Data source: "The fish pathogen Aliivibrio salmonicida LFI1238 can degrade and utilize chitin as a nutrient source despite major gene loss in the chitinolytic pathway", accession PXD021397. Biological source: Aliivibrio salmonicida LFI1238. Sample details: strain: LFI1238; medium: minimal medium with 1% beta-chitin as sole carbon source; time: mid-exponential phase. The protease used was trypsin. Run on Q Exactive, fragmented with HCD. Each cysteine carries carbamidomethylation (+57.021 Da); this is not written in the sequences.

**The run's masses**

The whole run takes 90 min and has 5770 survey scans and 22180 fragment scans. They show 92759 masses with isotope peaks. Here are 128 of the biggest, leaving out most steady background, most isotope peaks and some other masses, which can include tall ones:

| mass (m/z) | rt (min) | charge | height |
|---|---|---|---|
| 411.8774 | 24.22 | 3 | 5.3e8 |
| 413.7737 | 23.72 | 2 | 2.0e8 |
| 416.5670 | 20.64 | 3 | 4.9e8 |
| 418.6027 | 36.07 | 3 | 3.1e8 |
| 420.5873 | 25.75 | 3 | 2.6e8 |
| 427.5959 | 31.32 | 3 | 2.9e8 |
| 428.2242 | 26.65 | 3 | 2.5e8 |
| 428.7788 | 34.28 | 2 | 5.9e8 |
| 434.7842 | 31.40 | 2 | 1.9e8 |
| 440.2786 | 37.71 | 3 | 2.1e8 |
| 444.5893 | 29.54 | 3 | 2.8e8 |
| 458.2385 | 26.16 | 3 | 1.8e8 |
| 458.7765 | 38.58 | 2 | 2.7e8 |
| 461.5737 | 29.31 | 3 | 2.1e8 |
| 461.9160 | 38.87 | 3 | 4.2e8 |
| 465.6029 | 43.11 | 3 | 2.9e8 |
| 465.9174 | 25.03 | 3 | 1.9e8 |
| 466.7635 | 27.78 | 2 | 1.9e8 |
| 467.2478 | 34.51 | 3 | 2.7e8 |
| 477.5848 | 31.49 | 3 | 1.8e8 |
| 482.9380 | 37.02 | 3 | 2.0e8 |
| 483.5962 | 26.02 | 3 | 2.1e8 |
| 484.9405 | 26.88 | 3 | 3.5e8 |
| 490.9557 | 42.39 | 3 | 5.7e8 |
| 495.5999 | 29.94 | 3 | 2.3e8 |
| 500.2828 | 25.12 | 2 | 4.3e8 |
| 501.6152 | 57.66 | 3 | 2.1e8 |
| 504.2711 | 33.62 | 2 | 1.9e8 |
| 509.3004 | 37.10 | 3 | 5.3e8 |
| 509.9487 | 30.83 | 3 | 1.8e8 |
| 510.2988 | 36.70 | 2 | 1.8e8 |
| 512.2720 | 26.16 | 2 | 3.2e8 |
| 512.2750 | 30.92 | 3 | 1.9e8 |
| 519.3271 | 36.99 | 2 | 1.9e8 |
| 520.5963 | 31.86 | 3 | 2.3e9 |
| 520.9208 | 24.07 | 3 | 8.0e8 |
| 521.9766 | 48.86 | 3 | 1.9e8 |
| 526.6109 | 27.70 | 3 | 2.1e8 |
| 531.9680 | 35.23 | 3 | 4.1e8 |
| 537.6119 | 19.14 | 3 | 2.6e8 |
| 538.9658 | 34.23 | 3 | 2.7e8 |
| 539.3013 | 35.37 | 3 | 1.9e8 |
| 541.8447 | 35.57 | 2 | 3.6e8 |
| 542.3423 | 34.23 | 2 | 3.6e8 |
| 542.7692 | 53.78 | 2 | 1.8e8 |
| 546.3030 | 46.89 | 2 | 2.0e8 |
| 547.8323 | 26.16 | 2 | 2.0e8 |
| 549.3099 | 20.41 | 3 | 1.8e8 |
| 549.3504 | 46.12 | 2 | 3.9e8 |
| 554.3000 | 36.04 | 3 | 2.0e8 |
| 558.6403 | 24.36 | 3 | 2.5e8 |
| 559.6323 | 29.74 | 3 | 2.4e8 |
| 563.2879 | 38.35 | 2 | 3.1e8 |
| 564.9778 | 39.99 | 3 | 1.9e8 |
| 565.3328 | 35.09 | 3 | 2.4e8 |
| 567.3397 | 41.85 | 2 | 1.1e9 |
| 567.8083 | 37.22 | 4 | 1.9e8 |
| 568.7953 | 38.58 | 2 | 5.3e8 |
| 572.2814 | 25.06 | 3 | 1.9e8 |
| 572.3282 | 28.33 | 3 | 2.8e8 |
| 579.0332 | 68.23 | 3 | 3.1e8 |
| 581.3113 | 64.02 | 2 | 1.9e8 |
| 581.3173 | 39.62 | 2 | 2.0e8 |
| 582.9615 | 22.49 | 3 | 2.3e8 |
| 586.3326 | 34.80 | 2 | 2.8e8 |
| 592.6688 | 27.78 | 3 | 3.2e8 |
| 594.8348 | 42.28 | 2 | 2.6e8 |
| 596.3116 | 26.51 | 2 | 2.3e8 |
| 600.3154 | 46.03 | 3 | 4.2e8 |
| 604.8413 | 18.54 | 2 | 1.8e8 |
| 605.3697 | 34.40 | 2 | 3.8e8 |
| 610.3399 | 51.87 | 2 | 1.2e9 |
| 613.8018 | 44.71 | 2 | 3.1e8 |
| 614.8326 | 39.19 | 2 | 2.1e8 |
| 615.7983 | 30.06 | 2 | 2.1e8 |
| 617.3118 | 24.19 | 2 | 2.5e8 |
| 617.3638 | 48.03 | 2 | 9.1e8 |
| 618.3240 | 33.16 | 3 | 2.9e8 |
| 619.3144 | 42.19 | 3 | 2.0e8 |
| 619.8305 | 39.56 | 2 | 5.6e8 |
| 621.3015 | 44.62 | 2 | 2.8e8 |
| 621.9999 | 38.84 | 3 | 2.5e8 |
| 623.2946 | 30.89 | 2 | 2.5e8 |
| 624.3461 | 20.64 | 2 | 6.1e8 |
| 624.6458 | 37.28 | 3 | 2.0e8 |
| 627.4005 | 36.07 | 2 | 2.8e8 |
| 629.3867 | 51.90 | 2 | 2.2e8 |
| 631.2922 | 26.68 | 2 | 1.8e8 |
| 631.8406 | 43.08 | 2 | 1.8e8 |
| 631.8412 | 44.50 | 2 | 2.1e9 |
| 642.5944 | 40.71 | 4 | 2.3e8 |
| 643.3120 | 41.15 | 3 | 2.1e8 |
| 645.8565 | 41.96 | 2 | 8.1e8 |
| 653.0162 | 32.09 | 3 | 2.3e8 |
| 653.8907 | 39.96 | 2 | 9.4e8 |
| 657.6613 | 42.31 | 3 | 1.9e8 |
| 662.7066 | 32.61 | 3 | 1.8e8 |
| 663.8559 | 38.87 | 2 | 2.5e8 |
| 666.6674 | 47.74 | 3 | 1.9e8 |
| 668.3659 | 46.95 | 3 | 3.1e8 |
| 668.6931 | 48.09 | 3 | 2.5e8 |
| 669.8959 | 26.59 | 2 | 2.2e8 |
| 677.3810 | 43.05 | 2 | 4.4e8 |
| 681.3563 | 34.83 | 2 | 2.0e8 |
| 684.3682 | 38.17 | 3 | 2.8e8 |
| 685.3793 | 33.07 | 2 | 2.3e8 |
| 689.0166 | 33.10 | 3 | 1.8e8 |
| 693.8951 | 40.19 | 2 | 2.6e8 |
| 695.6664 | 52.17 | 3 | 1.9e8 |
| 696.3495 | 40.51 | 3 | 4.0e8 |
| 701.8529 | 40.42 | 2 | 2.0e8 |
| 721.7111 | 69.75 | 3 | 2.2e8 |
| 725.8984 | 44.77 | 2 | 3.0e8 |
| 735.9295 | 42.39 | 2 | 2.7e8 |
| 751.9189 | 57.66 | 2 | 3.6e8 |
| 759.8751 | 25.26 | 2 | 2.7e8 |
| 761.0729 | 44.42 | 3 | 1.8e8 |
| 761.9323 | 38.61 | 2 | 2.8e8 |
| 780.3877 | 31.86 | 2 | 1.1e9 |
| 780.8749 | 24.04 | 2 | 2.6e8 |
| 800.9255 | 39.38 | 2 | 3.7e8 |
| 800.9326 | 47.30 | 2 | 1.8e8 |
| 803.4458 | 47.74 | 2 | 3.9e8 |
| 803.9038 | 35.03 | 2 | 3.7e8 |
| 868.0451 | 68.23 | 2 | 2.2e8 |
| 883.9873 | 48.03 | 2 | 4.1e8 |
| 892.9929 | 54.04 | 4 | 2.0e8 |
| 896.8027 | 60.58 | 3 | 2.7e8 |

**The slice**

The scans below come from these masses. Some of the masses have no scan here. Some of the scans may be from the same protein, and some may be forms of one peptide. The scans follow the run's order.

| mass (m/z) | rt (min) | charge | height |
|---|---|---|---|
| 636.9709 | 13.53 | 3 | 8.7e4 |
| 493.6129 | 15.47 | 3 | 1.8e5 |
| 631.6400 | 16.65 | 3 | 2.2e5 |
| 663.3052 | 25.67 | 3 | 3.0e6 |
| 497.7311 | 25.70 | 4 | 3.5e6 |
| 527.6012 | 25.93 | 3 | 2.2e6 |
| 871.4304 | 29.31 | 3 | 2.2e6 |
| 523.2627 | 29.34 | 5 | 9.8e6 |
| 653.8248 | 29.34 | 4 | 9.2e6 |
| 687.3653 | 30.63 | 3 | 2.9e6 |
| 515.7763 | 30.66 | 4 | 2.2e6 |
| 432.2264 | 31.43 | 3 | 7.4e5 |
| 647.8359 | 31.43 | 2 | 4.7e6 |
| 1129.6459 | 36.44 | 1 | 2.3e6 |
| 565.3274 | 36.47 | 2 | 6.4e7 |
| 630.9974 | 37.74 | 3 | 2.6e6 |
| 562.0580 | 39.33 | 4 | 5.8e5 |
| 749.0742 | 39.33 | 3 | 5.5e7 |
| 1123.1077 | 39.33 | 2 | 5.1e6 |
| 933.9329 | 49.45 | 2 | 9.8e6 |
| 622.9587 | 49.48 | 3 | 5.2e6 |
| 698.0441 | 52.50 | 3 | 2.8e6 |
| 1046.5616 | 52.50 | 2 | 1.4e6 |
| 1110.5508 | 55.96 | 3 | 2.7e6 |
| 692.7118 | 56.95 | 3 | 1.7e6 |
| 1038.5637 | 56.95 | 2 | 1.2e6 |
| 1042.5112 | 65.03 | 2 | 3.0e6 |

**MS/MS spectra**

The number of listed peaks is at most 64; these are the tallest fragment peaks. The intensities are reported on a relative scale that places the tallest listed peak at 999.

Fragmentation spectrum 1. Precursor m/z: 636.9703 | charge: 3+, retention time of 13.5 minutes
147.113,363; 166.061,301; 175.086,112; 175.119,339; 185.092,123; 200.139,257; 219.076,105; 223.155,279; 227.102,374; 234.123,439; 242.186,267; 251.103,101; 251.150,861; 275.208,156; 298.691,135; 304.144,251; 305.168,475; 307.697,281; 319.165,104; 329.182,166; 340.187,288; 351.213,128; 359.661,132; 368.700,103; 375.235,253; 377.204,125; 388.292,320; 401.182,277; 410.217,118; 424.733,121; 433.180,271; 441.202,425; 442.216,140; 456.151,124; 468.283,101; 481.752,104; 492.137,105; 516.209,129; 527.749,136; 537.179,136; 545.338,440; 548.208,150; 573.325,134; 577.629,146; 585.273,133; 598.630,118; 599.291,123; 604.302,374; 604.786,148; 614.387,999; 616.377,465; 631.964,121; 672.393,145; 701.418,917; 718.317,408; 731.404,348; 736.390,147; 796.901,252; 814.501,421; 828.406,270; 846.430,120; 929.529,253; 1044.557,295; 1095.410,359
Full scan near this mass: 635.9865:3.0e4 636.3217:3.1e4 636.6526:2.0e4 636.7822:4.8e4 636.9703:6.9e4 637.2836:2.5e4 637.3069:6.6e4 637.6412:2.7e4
Interpretation: KAEQM[Oxidation]NM[Oxidation]DDLSPELKK (prob. 0.99)
Peaks accounted for: 147.113 = y1, 200.139 = b2, 275.208 = y2, 298.691 = y5-H2O++, 307.697 = y5++, 329.182 = b3, 340.187 = internal PEL, 351.213 = y6++, 359.661 = b6++, 388.292 = y3, 433.180 = b7++, 468.283 = internal PELK, 492.137 = internal NM[Oxidation]DD, 537.179 = internal QM[Oxidation]NM[Oxidation], 548.208 = b9++, 614.387 = y5, 701.418 = y6, 718.317 = b6, 814.501 = y7, 929.529 = y8, 1044.557 = y9, 1095.410 = b9
Likely co-fragmented peptide: LHKEM[Oxidation]KDYNDAGITVR/3 at m/z 635.99, with 175.119 = y1, 251.150 = b2, 375.235 = y3, 545.338 = y5, 616.377 = y6, 731.404 = y7

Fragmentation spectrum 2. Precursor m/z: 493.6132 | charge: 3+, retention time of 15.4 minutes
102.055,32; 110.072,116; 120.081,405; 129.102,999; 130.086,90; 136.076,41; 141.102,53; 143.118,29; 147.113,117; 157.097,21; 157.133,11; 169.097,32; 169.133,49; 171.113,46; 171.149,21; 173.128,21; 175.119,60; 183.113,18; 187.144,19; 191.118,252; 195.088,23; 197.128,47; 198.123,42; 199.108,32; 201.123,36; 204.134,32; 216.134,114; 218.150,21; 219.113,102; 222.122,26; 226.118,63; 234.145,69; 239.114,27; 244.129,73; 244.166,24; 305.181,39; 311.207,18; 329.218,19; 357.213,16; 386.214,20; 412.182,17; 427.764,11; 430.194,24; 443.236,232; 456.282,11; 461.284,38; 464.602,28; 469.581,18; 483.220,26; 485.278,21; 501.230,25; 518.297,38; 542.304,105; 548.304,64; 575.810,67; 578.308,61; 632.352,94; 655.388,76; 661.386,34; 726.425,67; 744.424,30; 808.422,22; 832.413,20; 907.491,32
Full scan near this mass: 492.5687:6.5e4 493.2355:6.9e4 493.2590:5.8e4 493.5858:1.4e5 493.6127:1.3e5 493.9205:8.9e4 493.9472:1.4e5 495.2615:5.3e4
Interpretation: SKIDKVM[Oxidation]LGSVASK (prob. 0.99)
Peaks accounted for: 129.102 = y1-H2O, 130.086 = y1-NH3, 147.113 = y1, 198.123 = b2-H2O, 199.108 = b2-NH3, 216.134 = b2, 226.118 = internal GSV-H2O, 234.145 = y2, 244.129 = internal GSV, 305.181 = y3, 311.207 = b3-H2O, 329.218 = b3, 357.213 = internal KID, 456.282 = internal IDKV, 464.602 = y13+++, 518.297 = y10++, 548.304 = y6, 575.810 = y11++, 632.352 = y12++, 661.386 = y7, 744.424 = y8-CH4SO, 808.422 = y8, 907.491 = y9

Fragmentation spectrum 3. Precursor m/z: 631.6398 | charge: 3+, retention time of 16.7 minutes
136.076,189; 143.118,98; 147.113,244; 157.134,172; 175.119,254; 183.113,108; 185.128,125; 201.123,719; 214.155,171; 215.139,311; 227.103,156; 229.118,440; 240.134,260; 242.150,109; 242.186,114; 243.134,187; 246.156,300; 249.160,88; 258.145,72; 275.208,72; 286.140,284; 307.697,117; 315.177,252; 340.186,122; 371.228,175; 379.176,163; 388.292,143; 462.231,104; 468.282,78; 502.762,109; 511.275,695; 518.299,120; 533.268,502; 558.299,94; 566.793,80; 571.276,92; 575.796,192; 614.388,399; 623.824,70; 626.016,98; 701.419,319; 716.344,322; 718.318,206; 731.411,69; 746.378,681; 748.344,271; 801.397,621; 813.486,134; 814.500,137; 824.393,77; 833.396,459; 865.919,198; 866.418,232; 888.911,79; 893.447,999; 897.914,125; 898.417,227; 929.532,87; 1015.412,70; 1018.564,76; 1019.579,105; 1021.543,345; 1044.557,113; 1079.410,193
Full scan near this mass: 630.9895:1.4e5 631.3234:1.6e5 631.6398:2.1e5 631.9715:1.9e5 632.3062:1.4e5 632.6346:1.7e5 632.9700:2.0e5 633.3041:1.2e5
Compared with scan 1, the neutral mass is about 15.99 Da lighter. The peaks in common include scan 1's y2, y3, y5, y5++, y6, y7, y8 and y9. Moved by the same mass: scan 1's b9 to 1079.410.
Interpretation: KAEQM[Oxidation]NMDDLSPELKK (prob. 0.90); else KAEQMNM[Oxidation]DDLSPELKK (prob. 0.05)
The peaks do not settle the modification site.
Fragments explained for the leading candidate: 147.113 = y1, 183.113 = b2-NH3, 275.208 = y2, 307.697 = y5++, 388.292 = y3, 614.388 = y5, 701.419 = y6, 718.318 = b6, 814.500 = y7, 929.532 = y8, 1015.412 = b9-CH4SO, 1044.557 = y9, 1079.410 = b9

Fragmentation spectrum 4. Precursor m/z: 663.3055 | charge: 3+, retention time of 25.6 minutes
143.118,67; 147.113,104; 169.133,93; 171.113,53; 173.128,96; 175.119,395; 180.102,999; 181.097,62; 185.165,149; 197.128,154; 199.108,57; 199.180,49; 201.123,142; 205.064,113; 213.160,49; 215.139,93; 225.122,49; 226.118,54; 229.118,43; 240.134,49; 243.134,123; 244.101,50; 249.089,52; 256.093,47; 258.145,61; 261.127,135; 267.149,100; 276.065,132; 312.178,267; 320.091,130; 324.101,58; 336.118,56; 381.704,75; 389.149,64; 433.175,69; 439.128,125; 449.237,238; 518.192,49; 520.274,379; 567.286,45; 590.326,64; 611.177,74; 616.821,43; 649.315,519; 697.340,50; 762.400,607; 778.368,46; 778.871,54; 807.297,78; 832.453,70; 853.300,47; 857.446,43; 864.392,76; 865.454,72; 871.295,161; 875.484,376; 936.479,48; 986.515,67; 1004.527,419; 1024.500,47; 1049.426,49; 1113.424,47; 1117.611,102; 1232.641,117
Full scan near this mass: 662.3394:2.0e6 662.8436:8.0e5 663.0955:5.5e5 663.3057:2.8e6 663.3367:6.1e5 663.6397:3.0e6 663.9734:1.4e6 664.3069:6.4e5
Interpretation: IM[Oxidation]GDYCDIEIIEAHHR (prob. 0.99)
Peaks accounted for: 175.119 = y1, 197.128 = b2-CH4SO, 201.123 = internal DI-CO, 205.064 = internal M[Oxidation]G, 215.139 = internal IE-CO, 225.122 = y3++, 229.118 = internal DI, 243.134 = internal IE, 261.127 = b2, 276.065 = internal CD, 312.178 = y2, 320.091 = internal M[Oxidation]GD, 324.101 = internal YC, 336.118 = internal GDY, 381.704 = y6++, 389.149 = internal CDI, 433.175 = b4, 439.128 = internal DYC, 449.237 = y3, 518.192 = internal CDIE, 520.274 = y4, 616.821 = y10++, 649.315 = y5, 762.400 = y6, 778.368 = y12++, 778.871 = y12++ 13C, 807.297 = b7-CH4SO, 864.392 = y14++, 871.295 = b7, 875.484 = y7, 986.515 = y8-H2O, 1004.527 = y8, 1049.426 = b9-CH4SO, 1113.424 = b9, 1117.611 = y9, 1232.641 = y10

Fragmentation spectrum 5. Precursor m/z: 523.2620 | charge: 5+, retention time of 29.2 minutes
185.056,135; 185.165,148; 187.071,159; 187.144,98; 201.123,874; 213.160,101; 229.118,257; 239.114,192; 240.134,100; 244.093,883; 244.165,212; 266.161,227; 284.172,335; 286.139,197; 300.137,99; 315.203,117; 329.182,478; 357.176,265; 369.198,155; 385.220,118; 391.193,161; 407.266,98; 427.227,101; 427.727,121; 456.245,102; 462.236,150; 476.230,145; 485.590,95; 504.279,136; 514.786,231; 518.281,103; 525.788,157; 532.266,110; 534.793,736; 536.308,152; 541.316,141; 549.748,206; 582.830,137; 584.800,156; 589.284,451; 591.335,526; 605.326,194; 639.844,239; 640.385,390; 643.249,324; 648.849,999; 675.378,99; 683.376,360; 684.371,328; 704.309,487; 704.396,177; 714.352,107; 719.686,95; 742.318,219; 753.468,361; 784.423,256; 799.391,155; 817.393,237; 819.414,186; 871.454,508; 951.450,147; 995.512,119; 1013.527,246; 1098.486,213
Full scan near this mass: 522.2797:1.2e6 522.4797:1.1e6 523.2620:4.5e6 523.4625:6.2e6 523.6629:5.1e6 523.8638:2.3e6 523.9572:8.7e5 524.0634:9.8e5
Interpretation: AGDIVGEHTAM[Oxidation]FADIGERVEITHK (prob. 0.90)
Peaks accounted for: 244.093 = b3, 266.161 = y2-H2O, 284.172 = y2, 286.139 = internal GDI, 329.182 = a4, 357.176 = b4, 385.220 = y3, 456.245 = b5, 476.230 = b10++, 525.788 = y9-H2O++, 534.793 = y9++, 549.748 = b11++, 591.335 = y10++, 639.844 = y11-H2O++, 648.849 = y11++, 684.371 = y12++, 719.686 = y19+++, 951.450 = b10, 1098.486 = b11
Likely co-fragmented peptide: KPMALVILDGYGHR/3 at m/z 523.96, with 369.198 = y3, 532.266 = y4, 541.316 = b5, 589.284 = y5, 640.385 = b6, 704.309 = y6, 753.468 = b7, 817.393 = y7

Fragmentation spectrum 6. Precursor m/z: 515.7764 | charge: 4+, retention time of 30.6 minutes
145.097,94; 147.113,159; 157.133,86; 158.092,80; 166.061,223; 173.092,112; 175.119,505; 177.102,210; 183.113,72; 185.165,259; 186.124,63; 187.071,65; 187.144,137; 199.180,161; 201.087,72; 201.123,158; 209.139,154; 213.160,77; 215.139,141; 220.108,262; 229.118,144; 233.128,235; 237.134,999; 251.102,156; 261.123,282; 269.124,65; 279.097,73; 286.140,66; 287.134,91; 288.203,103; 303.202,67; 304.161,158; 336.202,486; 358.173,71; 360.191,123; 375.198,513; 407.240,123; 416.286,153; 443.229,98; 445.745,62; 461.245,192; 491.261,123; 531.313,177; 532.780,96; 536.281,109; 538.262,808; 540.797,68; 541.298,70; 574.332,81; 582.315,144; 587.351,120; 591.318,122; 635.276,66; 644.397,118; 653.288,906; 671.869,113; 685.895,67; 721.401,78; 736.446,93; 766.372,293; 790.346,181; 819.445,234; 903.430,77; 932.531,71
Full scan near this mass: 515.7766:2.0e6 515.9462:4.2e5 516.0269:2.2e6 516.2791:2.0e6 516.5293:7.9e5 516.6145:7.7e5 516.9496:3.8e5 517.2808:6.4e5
Interpretation: VHVAEGKPYVTILDYAER (prob. 0.99)
Peaks accounted for: 158.092 = y1-NH3, 173.092 = internal AE-CO, 175.119 = y1, 183.113 = internal VT-H2O, 186.124 = internal GK, 187.071 = internal EG, 187.144 = internal TI-CO, 201.087 = internal AE, 201.123 = internal VT, 209.139 = a2, 215.139 = internal TI, 229.118 = internal LD, 237.134 = b2, 251.102 = internal DY-CO, 261.123 = y4-NH3++, 279.097 = internal DY, 287.134 = y2-NH3, 304.161 = y2, 336.202 = b3, 358.173 = y3-NH3, 360.191 = internal PYV, 375.198 = y3, 407.240 = b4, 491.261 = b9++, 536.281 = b5, 538.262 = y4, 540.797 = b10++, 541.298 = b10++ 13C, 582.315 = b11-H2O++, 591.318 = b11++, 635.276 = y5-H2O, 653.288 = y5, 721.401 = b7, 766.372 = y6

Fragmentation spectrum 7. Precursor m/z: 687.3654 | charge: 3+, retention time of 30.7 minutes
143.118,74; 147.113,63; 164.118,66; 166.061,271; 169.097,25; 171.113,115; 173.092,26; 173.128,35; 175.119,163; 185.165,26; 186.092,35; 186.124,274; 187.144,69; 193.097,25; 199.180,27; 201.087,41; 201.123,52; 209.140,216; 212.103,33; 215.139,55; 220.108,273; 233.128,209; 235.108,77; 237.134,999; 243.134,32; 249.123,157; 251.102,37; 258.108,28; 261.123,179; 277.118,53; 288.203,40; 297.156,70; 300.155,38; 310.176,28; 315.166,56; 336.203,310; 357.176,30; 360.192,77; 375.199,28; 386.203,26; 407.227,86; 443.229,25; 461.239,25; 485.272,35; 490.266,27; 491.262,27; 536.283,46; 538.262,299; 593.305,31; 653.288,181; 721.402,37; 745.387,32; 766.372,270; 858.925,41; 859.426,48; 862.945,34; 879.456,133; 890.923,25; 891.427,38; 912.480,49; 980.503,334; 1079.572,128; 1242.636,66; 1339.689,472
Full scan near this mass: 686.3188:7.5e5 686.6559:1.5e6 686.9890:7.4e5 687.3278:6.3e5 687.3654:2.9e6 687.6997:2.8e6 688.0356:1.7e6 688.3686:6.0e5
The same neutral mass as scan 6, in a different charge state and at about the same time. The peaks in common include that scan's b5, b7, b9++, y1, y3, y4, y5 and y6.
Interpretation: VHVAEGKPYVTILDYAER (prob. 0.99)
Peaks accounted for: 143.118 = internal VA-CO, 171.113 = internal VA, 173.092 = internal AE-CO, 173.128 = internal VT-CO, 175.119 = y1, 186.124 = internal GK, 187.144 = internal TI-CO, 201.087 = internal AE, 201.123 = internal VT, 209.140 = a2, 215.139 = internal TI, 235.108 = internal YA, 237.134 = b2, 258.108 = internal AEG, 261.123 = y4-NH3++, 297.156 = b6++, 300.155 = internal VAE, 315.166 = internal EGK, 336.203 = b3, 357.176 = internal VAEG, 360.192 = internal PYV, 375.199 = y3, 386.203 = internal AEGK, 461.239 = internal PYVT, 491.262 = b9++, 536.283 = b5, 538.262 = y4, 593.305 = b6, 653.288 = y5, 721.402 = b7, 766.372 = y6, 862.945 = y15++, 879.456 = y7, 912.480 = y16++, 980.503 = y8, 1079.572 = y9, 1242.636 = y10, 1339.689 = y11

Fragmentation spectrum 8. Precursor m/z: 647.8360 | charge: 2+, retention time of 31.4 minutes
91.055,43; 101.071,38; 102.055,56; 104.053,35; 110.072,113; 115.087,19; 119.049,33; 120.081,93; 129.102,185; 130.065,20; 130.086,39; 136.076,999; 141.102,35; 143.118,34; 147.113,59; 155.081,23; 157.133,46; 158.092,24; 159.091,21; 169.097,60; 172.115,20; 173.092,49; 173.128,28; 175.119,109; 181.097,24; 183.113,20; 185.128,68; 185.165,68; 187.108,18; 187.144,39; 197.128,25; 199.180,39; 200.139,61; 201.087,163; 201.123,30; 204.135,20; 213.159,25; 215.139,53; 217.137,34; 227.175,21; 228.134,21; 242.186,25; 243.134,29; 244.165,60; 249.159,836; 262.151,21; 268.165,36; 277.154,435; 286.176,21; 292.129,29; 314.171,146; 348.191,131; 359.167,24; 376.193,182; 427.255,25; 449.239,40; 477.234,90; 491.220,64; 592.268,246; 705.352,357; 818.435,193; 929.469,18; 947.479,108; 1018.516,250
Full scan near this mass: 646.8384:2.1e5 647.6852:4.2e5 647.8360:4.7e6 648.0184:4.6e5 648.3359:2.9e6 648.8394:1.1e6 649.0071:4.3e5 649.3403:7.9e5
Interpretation: YLAEIITDNSR (prob. 0.99)
Peaks accounted for: 102.055 = imm. E, 136.076 = imm. Y, 157.133 = internal LA-CO, 158.092 = y1-NH3, 173.092 = internal AE-CO, 175.119 = y1, 185.128 = internal LA, 187.144 = internal IT-CO, 197.128 = internal IT-H2O, 199.180 = internal II-CO, 201.087 = internal AE, 215.139 = internal IT, 227.175 = internal II, 243.134 = internal EI, 249.159 = a2, 262.151 = y2, 277.154 = b2, 314.171 = internal LAE, 348.191 = b3, 359.167 = y3-NH3, 376.193 = y3, 427.255 = internal LAEI, 449.239 = a4, 477.234 = b4, 491.220 = y4, 592.268 = y5, 705.352 = y6, 818.435 = y7, 929.469 = y8-H2O, 947.479 = y8, 1018.516 = y9

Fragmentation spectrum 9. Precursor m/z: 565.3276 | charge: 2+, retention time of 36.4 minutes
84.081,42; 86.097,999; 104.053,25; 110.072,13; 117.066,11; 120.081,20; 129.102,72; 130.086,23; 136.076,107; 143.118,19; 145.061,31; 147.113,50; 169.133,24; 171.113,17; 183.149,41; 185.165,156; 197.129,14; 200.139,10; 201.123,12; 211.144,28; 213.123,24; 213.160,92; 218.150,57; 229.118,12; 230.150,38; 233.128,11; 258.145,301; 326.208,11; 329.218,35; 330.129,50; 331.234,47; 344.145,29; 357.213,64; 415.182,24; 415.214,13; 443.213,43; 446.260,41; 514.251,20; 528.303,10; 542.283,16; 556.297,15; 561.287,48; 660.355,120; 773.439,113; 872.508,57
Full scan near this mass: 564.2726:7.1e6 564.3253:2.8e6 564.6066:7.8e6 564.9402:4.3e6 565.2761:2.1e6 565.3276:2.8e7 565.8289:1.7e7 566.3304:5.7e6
Interpretation: SGIVIVDDLAK (prob. 0.99)
Peaks accounted for: 84.081 = imm. K-NH3, 86.097 = imm. L/I, 117.066 = a2, 129.102 = y1-H2O, 130.086 = y1-NH3, 143.118 = internal GI-CO, 145.061 = b2, 147.113 = y1, 171.113 = internal GI, 185.165 = internal IV-CO, 200.139 = y2-H2O, 201.123 = y2-NH3, 213.160 = internal IV, 218.150 = y2, 229.118 = internal DL, 230.150 = a3, 258.145 = b3, 329.218 = a4, 330.129 = internal VDD, 331.234 = y3, 344.145 = internal DDL, 357.213 = b4, 415.182 = internal DDLA, 443.213 = internal IVDD, 446.260 = y4, 561.287 = y5, 660.355 = y6, 773.439 = y7, 872.508 = y8

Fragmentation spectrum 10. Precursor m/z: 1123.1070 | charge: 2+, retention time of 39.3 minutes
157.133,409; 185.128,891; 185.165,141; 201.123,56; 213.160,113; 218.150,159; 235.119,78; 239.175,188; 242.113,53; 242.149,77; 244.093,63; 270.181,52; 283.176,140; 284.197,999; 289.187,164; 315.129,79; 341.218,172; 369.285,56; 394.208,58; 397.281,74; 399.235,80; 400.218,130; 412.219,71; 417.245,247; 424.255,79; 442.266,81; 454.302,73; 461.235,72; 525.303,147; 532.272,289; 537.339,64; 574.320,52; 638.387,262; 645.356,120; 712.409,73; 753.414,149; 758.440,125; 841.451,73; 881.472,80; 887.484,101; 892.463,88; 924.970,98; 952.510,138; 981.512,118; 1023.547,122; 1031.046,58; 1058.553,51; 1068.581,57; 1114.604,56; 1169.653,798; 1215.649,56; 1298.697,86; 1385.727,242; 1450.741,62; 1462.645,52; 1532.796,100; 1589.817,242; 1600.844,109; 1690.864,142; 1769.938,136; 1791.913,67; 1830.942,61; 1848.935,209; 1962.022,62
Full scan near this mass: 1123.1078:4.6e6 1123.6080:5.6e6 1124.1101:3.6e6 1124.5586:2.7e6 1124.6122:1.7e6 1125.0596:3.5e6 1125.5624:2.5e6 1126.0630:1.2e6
Interpretation: AIVIGTTGFSEPGKELIDQAAK (prob. 0.99)
Peaks accounted for: 157.133 = a2, 185.128 = b2, 185.165 = internal IV-CO, 201.123 = y2-NH3, 213.160 = internal IV, 218.150 = y2, 244.093 = internal DQ, 270.181 = internal VIG, 283.176 = internal PGK, 284.197 = b3, 289.187 = y3, 315.129 = internal DQA, 369.285 = a4, 397.281 = b4, 399.235 = y4-H2O, 400.218 = y4-NH3, 412.219 = internal EPGK, 417.245 = y4, 454.302 = b5, 525.303 = internal PGKEL, 532.272 = y5, 537.339 = b6-H2O, 638.387 = b7-H2O, 645.356 = y6, 758.440 = y7, 887.484 = y8, 924.970 = y18++, 981.512 = y19++, 1031.046 = y20++, 1058.553 = b11-H2O, 1114.604 = prec-NH3++, 1169.653 = y11, 1298.697 = y12, 1385.727 = y13, 1532.796 = y14, 1589.817 = y15, 1600.844 = b16, 1690.864 = y16, 1791.913 = y17, 1848.935 = y18, 1962.022 = y19

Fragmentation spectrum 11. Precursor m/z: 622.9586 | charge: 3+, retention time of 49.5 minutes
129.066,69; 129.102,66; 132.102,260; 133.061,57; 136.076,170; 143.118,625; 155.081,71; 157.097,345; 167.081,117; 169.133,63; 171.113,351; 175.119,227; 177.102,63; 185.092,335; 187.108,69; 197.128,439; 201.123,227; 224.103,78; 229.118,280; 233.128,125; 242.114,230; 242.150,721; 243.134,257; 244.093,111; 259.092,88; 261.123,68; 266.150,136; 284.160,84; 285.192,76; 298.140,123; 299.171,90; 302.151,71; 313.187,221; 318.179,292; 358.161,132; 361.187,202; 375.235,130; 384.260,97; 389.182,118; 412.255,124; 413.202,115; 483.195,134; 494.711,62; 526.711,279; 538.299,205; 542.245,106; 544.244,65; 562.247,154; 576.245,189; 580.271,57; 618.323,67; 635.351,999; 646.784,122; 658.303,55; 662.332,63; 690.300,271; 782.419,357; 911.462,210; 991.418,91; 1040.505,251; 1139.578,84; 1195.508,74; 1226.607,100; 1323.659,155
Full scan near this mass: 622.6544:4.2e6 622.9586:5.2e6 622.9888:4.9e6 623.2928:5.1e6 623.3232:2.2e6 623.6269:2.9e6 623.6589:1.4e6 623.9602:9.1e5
Interpretation: SPGFYTM[Oxidation]HDVLDLDQI (prob. 0.99)
Peaks accounted for: 132.102 = y1, 136.076 = imm. Y, 157.097 = a2, 167.081 = b2-H2O, 185.092 = b2, 224.103 = b3-H2O, 242.114 = b3, 243.134 = y2-NH3, 302.151 = internal PGF, 358.161 = y3-NH3, 361.187 = a4, 389.182 = b4, 526.711 = b9++, 576.245 = b10++, 690.300 = b12++
Likely co-fragmented peptide: GIAAVMPSVEEFPYTVR/3 at m/z 622.65, with 171.113 = b2, 175.119 = y1, 242.150 = b3, 313.187 = b4, 375.235 = y3, 412.255 = b5, 538.299 = y4, 635.351 = y5, 782.419 = y6, 911.462 = y7, 1040.505 = y8, 1139.578 = y9, 1226.607 = y10, 1323.659 = y11

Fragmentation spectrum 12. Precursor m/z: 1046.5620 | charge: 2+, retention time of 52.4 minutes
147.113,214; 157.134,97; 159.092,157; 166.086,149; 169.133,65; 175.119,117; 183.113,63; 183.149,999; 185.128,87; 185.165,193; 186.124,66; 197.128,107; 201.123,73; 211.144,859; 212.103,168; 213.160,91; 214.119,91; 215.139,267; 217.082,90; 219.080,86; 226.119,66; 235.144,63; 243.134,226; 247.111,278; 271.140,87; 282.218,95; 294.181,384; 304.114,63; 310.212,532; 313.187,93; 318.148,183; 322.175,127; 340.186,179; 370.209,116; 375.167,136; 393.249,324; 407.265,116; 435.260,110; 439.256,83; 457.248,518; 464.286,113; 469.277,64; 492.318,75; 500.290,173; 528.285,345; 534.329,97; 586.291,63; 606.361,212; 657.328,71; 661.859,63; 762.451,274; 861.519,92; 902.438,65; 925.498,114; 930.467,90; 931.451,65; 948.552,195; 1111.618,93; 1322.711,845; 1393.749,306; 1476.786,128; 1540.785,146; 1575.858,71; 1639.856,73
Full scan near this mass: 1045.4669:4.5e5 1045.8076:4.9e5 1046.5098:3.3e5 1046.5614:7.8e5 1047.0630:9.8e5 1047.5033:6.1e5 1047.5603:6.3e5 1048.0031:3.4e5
Interpretation: EIPIVM[Oxidation]APNYSVGVNVVFK (prob. 0.99)
Peaks accounted for: 147.113 = y1, 215.139 = a2, 243.134 = b2, 271.140 = internal GVN, 294.181 = y2, 310.212 = internal PIV, 313.187 = internal VNV, 318.148 = internal VM[Oxidation]A, 322.175 = b3-H2O, 340.186 = b3, 370.209 = internal VGVN, 375.167 = internal PNY, 393.249 = y3, 435.260 = b4-H2O, 457.248 = internal PIVM[Oxidation], 492.318 = y4, 528.285 = internal PIVM[Oxidation]A, 534.329 = b5-H2O, 606.361 = y5, 661.859 = y12++, 762.451 = y7, 861.519 = y8, 925.498 = y17++, 948.552 = y9, 1111.618 = y10, 1322.711 = y12, 1393.749 = y13, 1476.786 = y14-CH4SO, 1540.785 = y14, 1575.858 = y15-CH4SO, 1639.856 = y15

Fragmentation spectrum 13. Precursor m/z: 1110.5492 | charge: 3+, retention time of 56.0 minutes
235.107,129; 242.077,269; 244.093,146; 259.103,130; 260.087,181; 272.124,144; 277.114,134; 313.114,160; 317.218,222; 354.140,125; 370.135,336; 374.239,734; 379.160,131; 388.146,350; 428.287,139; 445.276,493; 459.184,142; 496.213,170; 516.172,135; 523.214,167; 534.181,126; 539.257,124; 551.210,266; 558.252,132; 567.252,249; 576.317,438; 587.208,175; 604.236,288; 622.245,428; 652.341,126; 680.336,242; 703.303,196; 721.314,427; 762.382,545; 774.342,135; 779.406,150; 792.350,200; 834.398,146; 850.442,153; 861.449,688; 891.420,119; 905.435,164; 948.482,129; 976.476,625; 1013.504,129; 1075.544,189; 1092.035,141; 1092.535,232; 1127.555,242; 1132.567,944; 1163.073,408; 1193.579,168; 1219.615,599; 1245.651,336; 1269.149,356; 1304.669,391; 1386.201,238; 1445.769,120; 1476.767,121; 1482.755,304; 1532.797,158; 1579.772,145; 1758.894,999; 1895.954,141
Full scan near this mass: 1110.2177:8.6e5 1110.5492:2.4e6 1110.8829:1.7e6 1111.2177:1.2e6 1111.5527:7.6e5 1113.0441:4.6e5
Interpretation: AVN[Deamidated]GSQYAVLAAASEHPESSLIGVDVGEMAGLGK picked at isotope +1 (prob. 0.85)
Peaks accounted for: 235.107 = internal YA, 242.077 = internal N[Deamidated]GS-H2O, 260.087 = internal N[Deamidated]GS, 272.124 = internal VN[Deamidated]G, 317.218 = y3, 354.140 = internal SEH, 374.239 = y4, 379.160 = internal SQY, 388.146 = internal N[Deamidated]GSQ, 445.276 = y5, 558.252 = b6, 576.317 = y6, 703.303 = b7-H2O, 721.314 = b7, 762.382 = y8, 774.342 = b8-H2O, 792.350 = b8, 834.398 = b17++, 861.449 = y9, 891.420 = b9, 948.482 = y19++, 976.476 = y10, 1075.544 = b11, 1092.035 = y22++, 1092.535 = y22++ 13C, 1127.555 = b23++, 1132.567 = y12, 1163.073 = y24++, 1219.615 = y25++, 1245.651 = y13, 1269.149 = y26++, 1386.201 = y28++, 1445.769 = y15, 1532.797 = y16, 1579.772 = y32++, 1758.894 = y18, 1895.954 = y19

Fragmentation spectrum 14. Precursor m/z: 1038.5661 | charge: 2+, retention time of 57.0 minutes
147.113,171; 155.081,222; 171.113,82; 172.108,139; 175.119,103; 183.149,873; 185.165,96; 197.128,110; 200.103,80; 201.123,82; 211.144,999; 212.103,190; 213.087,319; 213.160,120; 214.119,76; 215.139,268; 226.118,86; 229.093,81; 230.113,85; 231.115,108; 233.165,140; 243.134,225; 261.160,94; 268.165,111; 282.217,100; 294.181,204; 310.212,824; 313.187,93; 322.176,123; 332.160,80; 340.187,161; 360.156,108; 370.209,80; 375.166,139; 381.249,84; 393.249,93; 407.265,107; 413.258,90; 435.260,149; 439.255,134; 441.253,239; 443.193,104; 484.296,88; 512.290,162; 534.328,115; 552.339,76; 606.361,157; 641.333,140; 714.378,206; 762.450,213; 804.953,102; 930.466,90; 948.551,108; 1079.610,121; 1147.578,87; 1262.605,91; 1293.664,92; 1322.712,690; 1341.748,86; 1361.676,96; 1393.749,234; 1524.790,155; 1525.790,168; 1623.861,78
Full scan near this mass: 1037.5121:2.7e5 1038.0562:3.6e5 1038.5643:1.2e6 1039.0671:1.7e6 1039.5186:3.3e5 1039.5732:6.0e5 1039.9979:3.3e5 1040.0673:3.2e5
Against scan 12, this peptide measures about 15.99 Da lighter. Shared peaks include scan 12's y1, y2, y3, y5, y7, y9, y12 and y13. Moved by the same mass: scan 12's y14 to 1524.790, y15 to 1623.861.
Interpretation: EIPIVMAPNYSVGVNVVFK (prob. 0.99)
Peaks accounted for: 147.113 = y1, 215.139 = a2, 243.134 = b2, 294.181 = y2, 310.212 = internal PIV, 313.187 = internal VNV, 322.176 = b3-H2O, 340.187 = b3, 370.209 = internal VGVN, 375.166 = internal PNY, 393.249 = y3, 435.260 = b4-H2O, 441.253 = internal PIVM, 512.290 = internal PIVMA, 534.328 = b5-H2O, 552.339 = b5, 606.361 = y5, 762.450 = y7, 948.551 = y9, 1322.712 = y12, 1393.749 = y13, 1524.790 = y14, 1525.790 = y14 13C, 1623.861 = y15

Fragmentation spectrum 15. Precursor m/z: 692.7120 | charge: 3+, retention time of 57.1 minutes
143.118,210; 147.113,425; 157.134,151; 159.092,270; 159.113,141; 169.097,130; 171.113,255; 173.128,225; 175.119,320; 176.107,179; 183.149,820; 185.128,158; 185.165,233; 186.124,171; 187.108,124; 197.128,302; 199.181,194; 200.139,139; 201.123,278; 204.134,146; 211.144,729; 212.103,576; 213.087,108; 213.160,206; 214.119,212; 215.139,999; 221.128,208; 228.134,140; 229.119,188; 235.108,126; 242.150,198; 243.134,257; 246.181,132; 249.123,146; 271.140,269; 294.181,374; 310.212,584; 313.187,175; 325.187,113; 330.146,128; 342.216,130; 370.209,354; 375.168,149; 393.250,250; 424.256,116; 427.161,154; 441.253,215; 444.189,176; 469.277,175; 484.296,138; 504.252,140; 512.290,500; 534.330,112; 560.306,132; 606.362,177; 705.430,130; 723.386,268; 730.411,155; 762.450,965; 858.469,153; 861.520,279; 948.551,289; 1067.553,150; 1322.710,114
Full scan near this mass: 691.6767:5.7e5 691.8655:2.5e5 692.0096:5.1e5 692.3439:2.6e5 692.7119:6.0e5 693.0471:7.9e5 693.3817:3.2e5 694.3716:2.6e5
The same neutral mass as scan 14, in a different charge state and at about the same time. The peaks in common include that scan's b2, y1, y2, y3, y5, y7, y9 and y12.
Interpretation: EIPIVMAPNYSVGVNVVFK (prob. 0.99)
Peaks accounted for: 147.113 = y1, 197.128 = y3++, 215.139 = a2, 243.134 = b2, 271.140 = internal GVN, 294.181 = y2, 310.212 = internal PIV, 313.187 = internal VNV, 370.209 = internal VGVN, 375.168 = internal PNY, 393.250 = y3, 441.253 = internal PIVM, 512.290 = internal PIVMA, 534.330 = b5-H2O, 606.362 = y5, 705.430 = y6, 762.450 = y7, 861.520 = y8, 948.551 = y9, 1322.710 = y12

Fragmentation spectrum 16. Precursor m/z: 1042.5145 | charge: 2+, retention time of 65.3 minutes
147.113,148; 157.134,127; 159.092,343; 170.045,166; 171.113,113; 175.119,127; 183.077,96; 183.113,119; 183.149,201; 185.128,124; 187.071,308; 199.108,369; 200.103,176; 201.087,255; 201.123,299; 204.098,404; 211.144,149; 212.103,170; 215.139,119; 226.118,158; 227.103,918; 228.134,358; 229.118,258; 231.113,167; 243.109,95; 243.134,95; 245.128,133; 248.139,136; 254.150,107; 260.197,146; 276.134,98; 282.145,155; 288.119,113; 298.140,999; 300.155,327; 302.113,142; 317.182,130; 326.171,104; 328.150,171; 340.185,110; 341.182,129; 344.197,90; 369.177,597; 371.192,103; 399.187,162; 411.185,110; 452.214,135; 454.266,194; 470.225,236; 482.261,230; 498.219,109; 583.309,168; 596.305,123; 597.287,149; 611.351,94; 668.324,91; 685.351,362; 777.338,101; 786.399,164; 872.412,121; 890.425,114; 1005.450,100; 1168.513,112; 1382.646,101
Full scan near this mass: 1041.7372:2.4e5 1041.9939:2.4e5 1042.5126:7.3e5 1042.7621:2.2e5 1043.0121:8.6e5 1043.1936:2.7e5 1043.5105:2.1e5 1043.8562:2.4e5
Interpretation: no reliable match

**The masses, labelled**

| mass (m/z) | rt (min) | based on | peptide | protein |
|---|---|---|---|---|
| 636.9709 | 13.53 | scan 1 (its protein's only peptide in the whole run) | KAEQM[Oxidation]NM[Oxidation]DDLSPELKK | tatB (rests on one peptide) |
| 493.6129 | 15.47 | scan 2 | SKIDKVM[Oxidation]LGSVASK | uspF |
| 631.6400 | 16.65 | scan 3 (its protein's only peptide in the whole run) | KAEQM[Oxidation]NMDDLSPELKK (site uncertain) | tatB (rests on one peptide) |
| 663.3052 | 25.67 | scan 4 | IM[Oxidation]GDYCDIEIIEAHHR | dapB |
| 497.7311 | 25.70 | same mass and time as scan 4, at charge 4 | IM[Oxidation]GDYCDIEIIEAHHR | dapB |
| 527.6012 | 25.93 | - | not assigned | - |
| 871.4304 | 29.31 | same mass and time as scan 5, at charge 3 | AGDIVGEHTAM[Oxidation]FADIGERVEITHK | dapB |
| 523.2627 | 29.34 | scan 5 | AGDIVGEHTAM[Oxidation]FADIGERVEITHK | dapB |
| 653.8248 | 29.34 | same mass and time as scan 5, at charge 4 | AGDIVGEHTAM[Oxidation]FADIGERVEITHK | dapB |
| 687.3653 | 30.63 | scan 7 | VHVAEGKPYVTILDYAER | uspF |
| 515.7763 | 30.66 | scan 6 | VHVAEGKPYVTILDYAER | uspF |
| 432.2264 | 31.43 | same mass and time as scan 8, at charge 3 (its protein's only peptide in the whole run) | YLAEIITDNSR | mshB (rests on one peptide) |
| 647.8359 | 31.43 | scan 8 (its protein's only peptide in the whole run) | YLAEIITDNSR | mshB (rests on one peptide) |
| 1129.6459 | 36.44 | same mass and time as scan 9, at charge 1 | SGIVIVDDLAK | dapB |
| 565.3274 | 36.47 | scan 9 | SGIVIVDDLAK | dapB |
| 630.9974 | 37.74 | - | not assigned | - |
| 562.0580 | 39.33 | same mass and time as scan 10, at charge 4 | AIVIGTTGFSEPGKELIDQAAK | dapB |
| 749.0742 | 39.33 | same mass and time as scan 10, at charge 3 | AIVIGTTGFSEPGKELIDQAAK | dapB |
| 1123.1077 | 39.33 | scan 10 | AIVIGTTGFSEPGKELIDQAAK | dapB |
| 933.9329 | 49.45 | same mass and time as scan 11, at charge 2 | SPGFYTM[Oxidation]HDVLDLDQI | dapB |
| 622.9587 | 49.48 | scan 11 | SPGFYTM[Oxidation]HDVLDLDQI | dapB |
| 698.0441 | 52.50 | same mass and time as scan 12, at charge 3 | EIPIVM[Oxidation]APNYSVGVNVVFK | dapB |
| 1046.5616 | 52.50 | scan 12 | EIPIVM[Oxidation]APNYSVGVNVVFK | dapB |
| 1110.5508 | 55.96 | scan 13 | AVN[Deamidated]GSQYAVLAAASEHPESSLIGVDVGEMAGLGK picked at isotope +1 | dapB |
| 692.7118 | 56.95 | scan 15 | EIPIVMAPNYSVGVNVVFK | dapB |
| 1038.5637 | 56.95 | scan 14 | EIPIVMAPNYSVGVNVVFK | dapB |
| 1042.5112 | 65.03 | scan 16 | not assigned | - |

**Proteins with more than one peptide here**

- Scans 2, 6 and 7: 2 peptides of Universal stress protein (uspF, B6EL34). These scans cover residues 85-102 and 116-129 of its 145 residues.
- Scans 4, 5, 9, 10, 11, 12, 13, 14 and 15: 7 peptides of 4-hydroxy-tetrahydrodipicolinate reductase (dapB, B6ENC8). These scans cover residues 20-64, 94-134, 142-157, 209-232 and 254-269 of its 269 residues.